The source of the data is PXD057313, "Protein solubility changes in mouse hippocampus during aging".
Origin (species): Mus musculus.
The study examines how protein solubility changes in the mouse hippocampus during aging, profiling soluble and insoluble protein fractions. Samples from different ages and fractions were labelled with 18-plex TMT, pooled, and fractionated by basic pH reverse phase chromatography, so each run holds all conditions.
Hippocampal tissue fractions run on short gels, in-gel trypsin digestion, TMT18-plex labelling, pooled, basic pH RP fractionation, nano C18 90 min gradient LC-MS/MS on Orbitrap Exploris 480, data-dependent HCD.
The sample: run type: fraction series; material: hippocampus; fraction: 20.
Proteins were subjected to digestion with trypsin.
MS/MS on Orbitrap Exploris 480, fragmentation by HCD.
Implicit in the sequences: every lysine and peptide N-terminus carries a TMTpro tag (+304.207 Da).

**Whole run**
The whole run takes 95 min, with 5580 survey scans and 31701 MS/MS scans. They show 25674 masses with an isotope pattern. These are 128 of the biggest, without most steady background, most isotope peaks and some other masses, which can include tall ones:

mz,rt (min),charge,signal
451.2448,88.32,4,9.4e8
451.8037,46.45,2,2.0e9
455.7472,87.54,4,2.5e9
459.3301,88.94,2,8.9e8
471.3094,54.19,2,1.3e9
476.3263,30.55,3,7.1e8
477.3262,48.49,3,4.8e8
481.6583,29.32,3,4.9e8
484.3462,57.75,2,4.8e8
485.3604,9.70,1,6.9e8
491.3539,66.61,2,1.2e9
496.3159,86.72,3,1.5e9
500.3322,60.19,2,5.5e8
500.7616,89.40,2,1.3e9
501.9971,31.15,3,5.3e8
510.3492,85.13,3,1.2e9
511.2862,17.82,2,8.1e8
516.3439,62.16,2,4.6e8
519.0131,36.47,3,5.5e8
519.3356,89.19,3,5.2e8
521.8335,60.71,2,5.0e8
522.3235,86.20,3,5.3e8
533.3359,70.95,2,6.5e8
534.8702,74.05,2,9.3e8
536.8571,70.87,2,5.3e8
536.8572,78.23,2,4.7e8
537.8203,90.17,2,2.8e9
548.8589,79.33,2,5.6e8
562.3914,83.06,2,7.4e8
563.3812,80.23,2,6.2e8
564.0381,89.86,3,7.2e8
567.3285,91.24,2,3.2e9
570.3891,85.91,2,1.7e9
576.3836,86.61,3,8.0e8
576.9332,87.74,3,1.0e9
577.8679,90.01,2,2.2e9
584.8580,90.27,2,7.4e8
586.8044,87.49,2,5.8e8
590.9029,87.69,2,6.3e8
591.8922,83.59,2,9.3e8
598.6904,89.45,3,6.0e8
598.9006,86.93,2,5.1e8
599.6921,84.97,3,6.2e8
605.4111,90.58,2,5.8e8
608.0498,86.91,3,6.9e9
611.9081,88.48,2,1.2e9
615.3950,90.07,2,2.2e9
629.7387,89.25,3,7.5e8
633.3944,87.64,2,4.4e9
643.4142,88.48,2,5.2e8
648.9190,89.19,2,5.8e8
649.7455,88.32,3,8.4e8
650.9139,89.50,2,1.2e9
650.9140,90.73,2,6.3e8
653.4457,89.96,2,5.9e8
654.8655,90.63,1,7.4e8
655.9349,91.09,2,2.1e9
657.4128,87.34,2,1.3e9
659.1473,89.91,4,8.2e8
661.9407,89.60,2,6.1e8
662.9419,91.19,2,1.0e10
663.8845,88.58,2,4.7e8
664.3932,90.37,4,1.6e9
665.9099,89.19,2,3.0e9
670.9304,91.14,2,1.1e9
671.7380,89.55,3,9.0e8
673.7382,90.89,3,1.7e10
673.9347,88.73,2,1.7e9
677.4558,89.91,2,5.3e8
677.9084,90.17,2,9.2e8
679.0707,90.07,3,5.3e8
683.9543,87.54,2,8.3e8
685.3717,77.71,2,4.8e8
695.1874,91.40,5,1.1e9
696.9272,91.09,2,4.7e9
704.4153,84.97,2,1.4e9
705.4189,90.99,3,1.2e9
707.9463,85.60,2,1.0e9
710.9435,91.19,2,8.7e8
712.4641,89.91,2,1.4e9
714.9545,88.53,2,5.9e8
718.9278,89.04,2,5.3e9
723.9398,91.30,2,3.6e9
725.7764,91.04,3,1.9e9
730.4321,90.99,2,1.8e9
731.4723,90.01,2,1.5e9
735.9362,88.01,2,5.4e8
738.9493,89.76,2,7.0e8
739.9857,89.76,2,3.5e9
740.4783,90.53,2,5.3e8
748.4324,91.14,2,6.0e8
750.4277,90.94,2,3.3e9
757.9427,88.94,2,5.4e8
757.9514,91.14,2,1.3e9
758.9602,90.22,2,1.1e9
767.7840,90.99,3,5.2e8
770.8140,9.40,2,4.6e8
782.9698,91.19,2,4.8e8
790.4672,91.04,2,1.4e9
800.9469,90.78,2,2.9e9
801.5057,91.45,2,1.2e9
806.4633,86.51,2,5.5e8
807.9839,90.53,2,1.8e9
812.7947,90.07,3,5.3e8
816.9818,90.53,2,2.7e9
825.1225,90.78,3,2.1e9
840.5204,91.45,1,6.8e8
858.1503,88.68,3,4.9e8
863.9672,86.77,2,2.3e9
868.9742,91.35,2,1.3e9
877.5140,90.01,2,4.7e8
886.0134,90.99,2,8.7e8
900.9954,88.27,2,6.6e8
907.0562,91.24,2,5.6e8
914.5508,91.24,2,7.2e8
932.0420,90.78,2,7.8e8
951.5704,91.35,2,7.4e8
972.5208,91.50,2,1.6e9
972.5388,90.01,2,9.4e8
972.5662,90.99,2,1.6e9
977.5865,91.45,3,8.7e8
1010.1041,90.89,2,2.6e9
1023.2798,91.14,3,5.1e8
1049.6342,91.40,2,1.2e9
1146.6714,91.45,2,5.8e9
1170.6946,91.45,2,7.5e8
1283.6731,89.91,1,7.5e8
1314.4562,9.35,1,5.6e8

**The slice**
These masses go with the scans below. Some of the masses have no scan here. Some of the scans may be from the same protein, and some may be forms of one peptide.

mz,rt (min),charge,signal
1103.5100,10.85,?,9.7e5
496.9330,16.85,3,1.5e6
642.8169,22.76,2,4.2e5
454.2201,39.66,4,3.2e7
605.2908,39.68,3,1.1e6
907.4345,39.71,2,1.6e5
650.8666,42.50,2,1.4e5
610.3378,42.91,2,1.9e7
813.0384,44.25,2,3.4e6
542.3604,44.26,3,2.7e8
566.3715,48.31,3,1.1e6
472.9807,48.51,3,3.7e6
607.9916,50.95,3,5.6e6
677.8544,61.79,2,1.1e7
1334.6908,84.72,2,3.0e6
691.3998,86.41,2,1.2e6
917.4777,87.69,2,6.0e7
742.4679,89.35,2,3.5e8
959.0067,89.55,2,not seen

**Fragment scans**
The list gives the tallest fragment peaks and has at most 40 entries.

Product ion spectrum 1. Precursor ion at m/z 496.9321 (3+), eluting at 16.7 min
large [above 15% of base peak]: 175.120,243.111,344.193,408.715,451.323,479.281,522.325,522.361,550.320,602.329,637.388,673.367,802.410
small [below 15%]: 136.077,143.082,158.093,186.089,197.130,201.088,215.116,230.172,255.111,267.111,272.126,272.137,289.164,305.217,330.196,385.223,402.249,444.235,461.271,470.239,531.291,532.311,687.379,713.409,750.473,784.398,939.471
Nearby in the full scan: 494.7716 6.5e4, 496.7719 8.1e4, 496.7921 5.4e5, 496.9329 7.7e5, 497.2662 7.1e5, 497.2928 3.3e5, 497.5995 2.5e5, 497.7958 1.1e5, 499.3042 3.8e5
Matched peaks:
- y1 +R, 175.120
- y2 +N, 289.164
- y3 +L, 402.249
- y4 +E, 531.291
- y5 +A, 602.329
- y6 +A, 673.367
- y7 +E, 802.410
- y8 +H, 939.471
- y8^2, 470.239
- b2 +SS, 479.281
- b3 +A, 550.320
- b4 +H, 687.379
- b4^2, 344.193
- b5^2 +E, 408.715
- b6^2 +A, 444.235
- y1-NH3, 158.093
- y2-NH3, 272.137
- y3-NH3, 385.223
- y7-H2O, 784.398
- b2-H2O, 461.271
- b3-H2O, 532.311
- a3, 522.325
- AA internal, 143.082
- EA internal, 201.088
- HE internal, 267.111
- EAA internal, 272.126
- tag ion, 305.217
Peptide: SSAHEAAELNR, high
From: Germ cell-specific gene 1-like protein (Gsg1l, D3Z7H4)

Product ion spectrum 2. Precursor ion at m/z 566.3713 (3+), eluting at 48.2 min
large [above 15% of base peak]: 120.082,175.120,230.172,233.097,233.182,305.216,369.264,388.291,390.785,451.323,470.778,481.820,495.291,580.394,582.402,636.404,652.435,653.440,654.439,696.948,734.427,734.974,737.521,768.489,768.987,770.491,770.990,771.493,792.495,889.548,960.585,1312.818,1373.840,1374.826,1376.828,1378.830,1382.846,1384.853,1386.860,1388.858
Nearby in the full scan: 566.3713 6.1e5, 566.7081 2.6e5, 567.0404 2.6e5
Matched peaks:
- y1 +K, 451.323
- y3 +AN, 636.404
- y5 +GV, 792.495
- y6 +P, 889.548
- y7 +A, 960.585
- b1 +K, 737.521
- b1^2, 369.264
- b4^2 +APG, 481.820
- tag ion, 305.216
Peptide: KAPGVANK, high
From: Coxsackievirus and adenovirus receptor homolog (Cxadr, P97792)

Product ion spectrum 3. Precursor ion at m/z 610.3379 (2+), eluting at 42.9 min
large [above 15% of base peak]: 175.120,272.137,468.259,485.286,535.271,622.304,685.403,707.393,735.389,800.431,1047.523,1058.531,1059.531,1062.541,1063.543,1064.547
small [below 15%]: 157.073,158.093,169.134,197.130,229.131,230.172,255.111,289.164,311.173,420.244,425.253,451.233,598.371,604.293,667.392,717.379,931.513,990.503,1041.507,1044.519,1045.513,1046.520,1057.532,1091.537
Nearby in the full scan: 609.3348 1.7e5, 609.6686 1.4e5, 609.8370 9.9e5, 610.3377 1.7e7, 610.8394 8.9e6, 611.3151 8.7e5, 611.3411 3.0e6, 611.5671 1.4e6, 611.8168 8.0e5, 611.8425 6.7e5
Matched peaks:
- y1 +R, 175.120
- y2 +N, 289.164
- y4 +PV, 485.286
- y5 +I, 598.371
- y6 +S, 685.403
- y7 +D, 800.431
- b1 +D, 420.244
- b2 +D, 535.271
- b3 +S, 622.304
- b4 +I, 735.389
- b6 +PV, 931.513
- y1-NH3, 158.093
- y2-NH3, 272.137
- y4-NH3, 468.259
- y6-H2O, 667.392
- b3-H2O, 604.293
- b4-H2O, 717.379
- a4, 707.393
- PV-CO internal, 169.134
- PV internal, 197.130
- PVN internal, 311.173
Peptide: DDSIPVNR, high
From: Electron transfer flavoprotein-ubiquinone oxidoreductase, mitochondrial (Etfdh, Q921G7)

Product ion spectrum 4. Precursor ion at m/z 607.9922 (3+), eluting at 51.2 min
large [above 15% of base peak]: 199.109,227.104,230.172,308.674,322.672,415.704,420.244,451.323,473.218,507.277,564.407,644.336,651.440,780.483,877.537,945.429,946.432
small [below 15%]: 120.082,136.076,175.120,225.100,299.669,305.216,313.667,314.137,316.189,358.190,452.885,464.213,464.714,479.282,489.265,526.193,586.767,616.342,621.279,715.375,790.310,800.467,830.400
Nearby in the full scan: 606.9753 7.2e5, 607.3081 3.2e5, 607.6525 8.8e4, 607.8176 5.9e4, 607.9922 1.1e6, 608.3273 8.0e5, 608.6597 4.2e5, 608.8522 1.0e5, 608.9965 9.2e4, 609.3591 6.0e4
Matched peaks:
- y1 +K, 451.323
- y2 +I, 564.407
- y3 +S, 651.440
- y4 +E, 780.483
- y5 +P, 877.537
- b1 +D, 420.244
- b2 +S, 507.277
- b3 +H, 644.336
- b3^2, 322.672
- b4 +A, 715.375
- b4^2, 358.190
- b5 +D, 830.400
- b5^2, 415.704
- b6 +D, 945.429
- b6^2, 473.218
- b2-H2O, 489.265
- b3-H2O^2, 313.667
- b6-H2O^2, 464.213
- a2, 479.282
- a3, 616.342
- PE-CO internal, 199.109
- SH internal, 225.100
- PE internal, 227.104
- PES internal, 314.137
- tag ion, 305.216
- b6 M+1, 946.432
Peptide: DSHADDPESIK, high
From: Eukaryotic translation initiation factor 4 gamma 3 (Eif4g3, Q80XI3)

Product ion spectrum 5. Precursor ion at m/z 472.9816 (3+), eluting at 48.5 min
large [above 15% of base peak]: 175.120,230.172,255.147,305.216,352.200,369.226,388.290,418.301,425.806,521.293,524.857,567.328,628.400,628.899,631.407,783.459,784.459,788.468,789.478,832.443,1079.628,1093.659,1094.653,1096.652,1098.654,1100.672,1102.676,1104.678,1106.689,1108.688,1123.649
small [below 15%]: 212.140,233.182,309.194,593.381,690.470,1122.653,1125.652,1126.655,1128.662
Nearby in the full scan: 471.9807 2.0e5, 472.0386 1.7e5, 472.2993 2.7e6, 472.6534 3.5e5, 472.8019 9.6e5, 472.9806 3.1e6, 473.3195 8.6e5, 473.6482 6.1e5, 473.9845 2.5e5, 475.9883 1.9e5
Matched peaks:
- y1 +R, 175.120
- y3 +PP, 369.226
- y5 +PT, 567.328
- b1 +L, 418.301
- b2^2 +K, 425.806
- b4^2 +PT, 524.857
- y2-NH3, 255.147
- y3-NH3, 352.200
- tag ion, 305.216
Peptide: LKPTPPR, low
From: Protein spire homolog 1 (Spire1, Q52KF3), if the peptide is right

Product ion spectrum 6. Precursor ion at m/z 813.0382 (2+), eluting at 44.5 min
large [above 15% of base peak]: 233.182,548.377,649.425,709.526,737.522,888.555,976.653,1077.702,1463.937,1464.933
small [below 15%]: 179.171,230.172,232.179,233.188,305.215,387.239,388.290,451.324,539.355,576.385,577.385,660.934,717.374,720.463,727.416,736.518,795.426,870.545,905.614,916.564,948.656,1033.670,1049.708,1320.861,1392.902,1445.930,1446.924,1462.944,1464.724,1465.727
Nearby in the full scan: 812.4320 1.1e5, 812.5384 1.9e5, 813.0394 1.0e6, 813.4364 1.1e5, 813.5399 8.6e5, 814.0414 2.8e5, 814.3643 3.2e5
Matched peaks:
- y1 +K, 451.324
- y2 +P, 548.377
- y3 +T, 649.425
- y4 +A, 720.463
- y6 +PA, 888.555
- b1 +K, 737.522
- b3 +PA, 905.614
- b4 +A, 976.653
- b5 +T, 1077.702
- b5^2, 539.355
- y6-H2O, 870.545
- a1, 709.526
- a4, 948.656
- a5, 1049.708
- tag ion, 305.215
Peptide: KPAATPK, high
From: Histone H1.0 (H1-0, P10922)

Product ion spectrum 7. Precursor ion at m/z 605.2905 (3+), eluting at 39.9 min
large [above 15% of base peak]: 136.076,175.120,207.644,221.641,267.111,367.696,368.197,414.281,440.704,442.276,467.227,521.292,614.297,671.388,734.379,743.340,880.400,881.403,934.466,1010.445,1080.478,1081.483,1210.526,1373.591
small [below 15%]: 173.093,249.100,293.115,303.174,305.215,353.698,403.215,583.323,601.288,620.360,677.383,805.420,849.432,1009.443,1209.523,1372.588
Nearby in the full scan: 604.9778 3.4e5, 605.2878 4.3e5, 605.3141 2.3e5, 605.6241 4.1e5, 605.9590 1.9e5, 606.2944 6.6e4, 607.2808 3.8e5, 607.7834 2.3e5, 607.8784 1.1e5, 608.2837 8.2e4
Matched peaks:
- y1 +R, 175.120
- y3 +YE, 467.227
- y4 +F, 614.297
- y5 +E, 743.340
- y6 +H, 880.400
- y6^2, 440.704
- y7 +E, 1009.443
- y8 +A, 1080.478
- y9 +E, 1209.523
- y10 +Y, 1372.588
- b1 +H, 442.276
- b1^2, 221.641
- b2^2 +Y, 303.174
- b3 +E, 734.379
- b3^2, 367.696
- b4 +A, 805.420
- b4^2, 403.215
- b5 +E, 934.466
- a1, 414.281
- EH-H2O internal, 249.100
- EH internal, 267.111
- YE internal, 293.115
- imm Y, 136.076
- tag ion, 305.215
Peptide: HYEAEHEFYER, high
From: EPM2A-interacting protein 1 (Epm2aip1, Q8VEH5)

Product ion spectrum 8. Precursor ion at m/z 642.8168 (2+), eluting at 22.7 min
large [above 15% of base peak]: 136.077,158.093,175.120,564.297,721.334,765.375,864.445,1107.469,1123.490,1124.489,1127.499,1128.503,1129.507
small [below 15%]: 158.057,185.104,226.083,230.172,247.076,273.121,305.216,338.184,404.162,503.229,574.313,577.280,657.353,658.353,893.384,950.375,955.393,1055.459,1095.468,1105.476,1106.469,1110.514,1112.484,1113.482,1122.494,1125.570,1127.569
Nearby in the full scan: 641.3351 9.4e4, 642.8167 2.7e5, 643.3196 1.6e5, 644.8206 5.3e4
Matched peaks:
- y1 +R, 175.120
- y5, 577.280
- y7 +SG, 721.334
- y9 +GD, 893.384
- b3 +SGD, 564.297
- b6 +SGG, 765.375
- b7 +V, 864.445
- b9 +MD, 1110.514
- y1-NH3, 158.093
- y2-NH3, 273.121
- y3-NH3, 404.162
- y4-NH3, 503.229
- MD internal, 247.076
- tag ion, 305.216
Peptide: SGDSGGVMDR, high
From: Peroxisomal ATPase PEX6 (Pex6, Q99LC9)

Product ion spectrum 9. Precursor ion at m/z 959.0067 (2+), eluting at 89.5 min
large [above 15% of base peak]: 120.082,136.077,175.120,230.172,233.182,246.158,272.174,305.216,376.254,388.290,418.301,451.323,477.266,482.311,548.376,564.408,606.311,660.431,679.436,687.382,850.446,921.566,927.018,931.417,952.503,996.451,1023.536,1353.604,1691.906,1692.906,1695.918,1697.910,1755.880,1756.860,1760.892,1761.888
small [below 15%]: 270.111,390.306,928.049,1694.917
Matched peaks:
- y1 +K, 451.323
- y2 +L, 564.408
- y3 +D, 679.436
- y5 +LE, 921.566
- b2 +GD, 477.266
- b3 +E, 606.311
- b7, 996.451
- b10 +LED, 1353.604
- tag ion, 305.216
Peptide: GDESSTDLEDLK, high
From: Protein spire homolog 1 (Spire1, Q52KF3)

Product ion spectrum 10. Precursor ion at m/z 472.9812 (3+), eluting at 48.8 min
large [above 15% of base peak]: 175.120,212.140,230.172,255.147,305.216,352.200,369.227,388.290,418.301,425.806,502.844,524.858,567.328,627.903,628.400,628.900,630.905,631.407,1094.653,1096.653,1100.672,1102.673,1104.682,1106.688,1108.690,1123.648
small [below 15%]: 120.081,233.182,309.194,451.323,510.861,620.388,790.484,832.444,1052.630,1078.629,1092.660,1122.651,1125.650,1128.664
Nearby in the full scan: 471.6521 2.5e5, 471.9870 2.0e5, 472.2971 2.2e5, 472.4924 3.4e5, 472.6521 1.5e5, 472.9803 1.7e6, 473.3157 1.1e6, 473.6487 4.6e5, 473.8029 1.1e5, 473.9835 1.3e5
Matched peaks:
- y1 +R, 175.120
- y3 +PP, 369.227
- y5 +PT, 567.328
- b1 +L, 418.301
- b2^2 +K, 425.806
- b4^2 +PT, 524.858
- y2-NH3, 255.147
- y3-NH3, 352.200
- tag ion, 305.216
Peptide: LKPTPPR, low
From: Protein spire homolog 1 (Spire1, Q52KF3), if the peptide is right

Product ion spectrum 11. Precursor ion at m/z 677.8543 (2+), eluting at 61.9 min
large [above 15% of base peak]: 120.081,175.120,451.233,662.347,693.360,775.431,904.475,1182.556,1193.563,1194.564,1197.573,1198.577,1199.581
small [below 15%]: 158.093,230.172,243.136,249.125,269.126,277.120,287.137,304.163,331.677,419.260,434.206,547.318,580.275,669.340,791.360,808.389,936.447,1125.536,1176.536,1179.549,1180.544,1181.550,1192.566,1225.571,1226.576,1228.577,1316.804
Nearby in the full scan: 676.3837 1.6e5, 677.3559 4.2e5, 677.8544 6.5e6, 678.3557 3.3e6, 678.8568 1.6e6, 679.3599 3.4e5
Matched peaks:
- y1 +R, 175.120
- y2 +E, 304.163
- y3 +F, 451.233
- y4 +E, 580.275
- y5 +L, 693.360
- y6 +D, 808.389
- y7 +Q, 936.447
- b1 +N, 419.260
- b2 +Q, 547.318
- b3 +D, 662.347
- b4 +L, 775.431
- b5 +E, 904.475
- y1-NH3, 158.093
- y2-NH3, 287.137
- y3-NH3, 434.206
- y6-NH3, 791.360
- prec-NH3^2, 669.340
- LE internal, 243.136
- EF-CO internal, 249.125
- EF internal, 277.120
- imm F, 120.081
Peptide: NQDLEFER, high
From: Cytoplasmic aconitate hydratase (Aco1, P28271)

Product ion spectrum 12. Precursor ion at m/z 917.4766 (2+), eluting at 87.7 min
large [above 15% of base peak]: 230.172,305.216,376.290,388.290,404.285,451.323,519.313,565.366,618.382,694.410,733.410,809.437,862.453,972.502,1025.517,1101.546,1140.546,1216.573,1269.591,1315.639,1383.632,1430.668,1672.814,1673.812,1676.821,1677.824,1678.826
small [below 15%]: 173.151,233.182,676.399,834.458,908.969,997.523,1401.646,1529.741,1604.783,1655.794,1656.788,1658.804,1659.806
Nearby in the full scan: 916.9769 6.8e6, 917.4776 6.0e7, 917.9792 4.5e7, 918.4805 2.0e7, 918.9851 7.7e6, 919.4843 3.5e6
Matched peaks:
- y1 +K, 451.323
- y2 +N, 565.366
- y3 +E, 694.410
- y4 +D, 809.437
- y5 +Y, 972.502
- y6 +E, 1101.546
- y7 +D, 1216.573
- y8 +V, 1315.639
- y9 +D, 1430.668
- b1 +V, 404.285
- b2 +D, 519.313
- b3 +V, 618.382
- b4 +D, 733.410
- b5 +E, 862.453
- b6 +Y, 1025.517
- b7 +D, 1140.546
- b8 +E, 1269.591
- b9 +N, 1383.632
- y3-H2O, 676.399
- a1, 376.290
- a5, 834.458
- a6, 997.523
- prec-NH3^2, 908.969
- tag ion, 305.216
Peptide: VDVDEYDENK, high
From: Actin-related protein 2/3 complex subunit 5 (Arpc5, Q9CPW4)

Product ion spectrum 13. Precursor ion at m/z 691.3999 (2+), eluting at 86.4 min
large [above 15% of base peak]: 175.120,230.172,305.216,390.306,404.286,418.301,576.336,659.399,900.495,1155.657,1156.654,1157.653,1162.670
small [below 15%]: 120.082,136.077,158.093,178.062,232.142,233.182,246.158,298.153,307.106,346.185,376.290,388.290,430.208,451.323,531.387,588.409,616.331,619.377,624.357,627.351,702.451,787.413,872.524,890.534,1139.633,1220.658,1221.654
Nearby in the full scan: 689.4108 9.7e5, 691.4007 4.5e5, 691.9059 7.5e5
Matched peaks:
- y1 +R, 175.120
- y2 +G, 232.142
- b1 +I, 418.301
- b2 +L, 531.387
- b3 +G, 588.409
- b4 +N, 702.451
- b6 +ST, 890.534
- y1-NH3, 158.093
- y8-CH4SO, 787.413
- y9-CH4SO, 900.495
- b6-H2O, 872.524
- a1, 390.306
- prec-CH4SO^2, 659.399
- tag ion, 305.216
Peptide: ILGNSTLM[+15.9949]GR, high
From: RIMS-binding protein 2 (Rimbp2, Q80U40)

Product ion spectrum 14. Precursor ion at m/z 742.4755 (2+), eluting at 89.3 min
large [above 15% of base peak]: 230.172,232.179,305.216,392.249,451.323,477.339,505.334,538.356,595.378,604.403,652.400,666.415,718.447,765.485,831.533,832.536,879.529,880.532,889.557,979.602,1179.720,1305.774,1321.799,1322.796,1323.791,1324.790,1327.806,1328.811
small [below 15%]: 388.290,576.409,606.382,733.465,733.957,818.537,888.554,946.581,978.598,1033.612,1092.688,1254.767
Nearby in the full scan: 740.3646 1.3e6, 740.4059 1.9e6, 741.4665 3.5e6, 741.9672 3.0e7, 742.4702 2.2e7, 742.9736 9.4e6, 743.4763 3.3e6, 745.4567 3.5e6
Matched peaks:
- y1 +K, 451.323
- y3 +SQ, 666.415
- y4 +V, 765.485
- b1 +S, 392.249
- b2 +L, 505.334
- b3 +T, 606.382
- b5 +LV, 818.537
- a2, 477.339
- prec-H2O^2, 733.465
- prec-NH3^2, 733.957
- tag ion, 305.216
Peptide: SLTLVSQK, fairly high
From: Large neutral amino acids transporter small subunit 2 (Slc7a8, Q9QXW9)

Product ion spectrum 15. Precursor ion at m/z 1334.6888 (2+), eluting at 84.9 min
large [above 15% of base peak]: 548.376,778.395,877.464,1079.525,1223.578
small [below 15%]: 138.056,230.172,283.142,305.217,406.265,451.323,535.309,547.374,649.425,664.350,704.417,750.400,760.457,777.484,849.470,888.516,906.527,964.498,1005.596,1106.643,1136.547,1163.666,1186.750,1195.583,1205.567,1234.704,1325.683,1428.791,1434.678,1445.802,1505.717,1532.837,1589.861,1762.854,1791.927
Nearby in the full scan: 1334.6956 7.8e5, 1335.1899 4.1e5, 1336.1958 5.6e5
Matched peaks:
- y1 +K, 451.323
- y2 +P, 548.376
- y3 +T, 649.425
- y4 +Q, 777.484
- y5 +E, 906.527
- y6 +V, 1005.596
- y7 +T, 1106.643
- y8 +G, 1163.666
- y9 +A, 1234.704
- y11 +PN, 1445.802
- y12 +S, 1532.837
- y13 +G, 1589.861
- y15 +SD, 1791.927
- b1 +T, 406.265
- b2 +E, 535.309
- b3 +E, 664.350
- b4 +N, 778.395
- b5 +V, 877.464
- b6 +S, 964.498
- b7 +D, 1079.525
- b8 +G, 1136.547
- b9 +S, 1223.578
- b11 +PN, 1434.678
- b12 +A, 1505.717
- b15 +GTV, 1762.854
- y4-NH3, 760.457
- y5-H2O, 888.516
- b9-H2O, 1205.567
- a4, 750.400
- a5, 849.470
- a9, 1195.583
- prec-H2O^2, 1325.683
- PNA internal, 283.142
- tag ion, 305.217
Peptide: TEENVSDGSPNAGTVEQTPK, high
From: Cyclin-dependent kinase inhibitor 1B (Cdkn1b, P46414)

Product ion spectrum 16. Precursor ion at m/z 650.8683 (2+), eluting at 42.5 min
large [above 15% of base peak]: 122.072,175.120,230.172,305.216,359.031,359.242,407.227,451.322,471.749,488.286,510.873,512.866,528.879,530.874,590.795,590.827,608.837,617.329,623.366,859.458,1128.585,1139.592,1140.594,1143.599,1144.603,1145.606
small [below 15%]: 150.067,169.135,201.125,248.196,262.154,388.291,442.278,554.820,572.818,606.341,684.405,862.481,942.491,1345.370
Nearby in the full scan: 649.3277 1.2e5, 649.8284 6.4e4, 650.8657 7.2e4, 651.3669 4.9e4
Matched peaks:
- y1 +R, 175.120
- y3 +IA, 359.242
- y4 +E, 488.286
- y5 +E, 617.329
- y7 +LE, 859.458
- b1 +H, 442.278
- b3 +LE, 684.405
- b4^2 +E, 407.227
- b5 +E, 942.491
- b5^2, 471.749
- tag ion, 305.216
Peptide: HLEEEIAR, high
From: Mitofusin-1 (Mfn1, Q811U4)

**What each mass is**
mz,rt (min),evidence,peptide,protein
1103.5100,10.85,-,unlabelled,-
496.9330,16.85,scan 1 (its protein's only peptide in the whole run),SSAHEAAELNR,Gsg1l (rests on one peptide)
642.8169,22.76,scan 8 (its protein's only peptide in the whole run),SGDSGGVMDR,Pex6 (rests on one peptide)
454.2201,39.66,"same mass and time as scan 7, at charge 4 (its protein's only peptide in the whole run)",HYEAEHEFYER,Epm2aip1 (rests on one peptide)
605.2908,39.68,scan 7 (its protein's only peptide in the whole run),HYEAEHEFYER,Epm2aip1 (rests on one peptide)
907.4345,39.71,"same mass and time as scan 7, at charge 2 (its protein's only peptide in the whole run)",HYEAEHEFYER,Epm2aip1 (rests on one peptide)
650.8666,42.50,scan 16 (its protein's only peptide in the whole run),HLEEEIAR,Mfn1 (rests on one peptide)
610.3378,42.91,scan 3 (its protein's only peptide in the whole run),DDSIPVNR,Etfdh (rests on one peptide)
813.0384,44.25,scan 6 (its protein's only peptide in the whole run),KPAATPK,H1-0 (rests on one peptide)
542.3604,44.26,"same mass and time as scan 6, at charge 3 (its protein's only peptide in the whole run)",KPAATPK,H1-0 (rests on one peptide)
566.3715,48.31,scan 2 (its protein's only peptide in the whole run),KAPGVANK,Cxadr (rests on one peptide)
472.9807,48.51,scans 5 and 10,LKPTPPR (uncertain),"Spire1, if the peptide is right"
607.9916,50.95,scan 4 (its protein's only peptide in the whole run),DSHADDPESIK,Eif4g3 (rests on one peptide)
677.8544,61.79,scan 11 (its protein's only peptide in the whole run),NQDLEFER,Aco1 (rests on one peptide)
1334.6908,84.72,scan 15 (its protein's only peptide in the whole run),TEENVSDGSPNAGTVEQTPK,Cdkn1b (rests on one peptide)
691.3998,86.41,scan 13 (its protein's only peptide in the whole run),ILGNSTLM[+15.9949]GR,Rimbp2 (rests on one peptide)
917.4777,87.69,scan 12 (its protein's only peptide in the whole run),VDVDEYDENK,Arpc5 (rests on one peptide)
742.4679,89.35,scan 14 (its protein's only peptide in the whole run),SLTLVSQK,Slc7a8 (rests on one peptide)
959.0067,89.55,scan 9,GDESSTDLEDLK,Spire1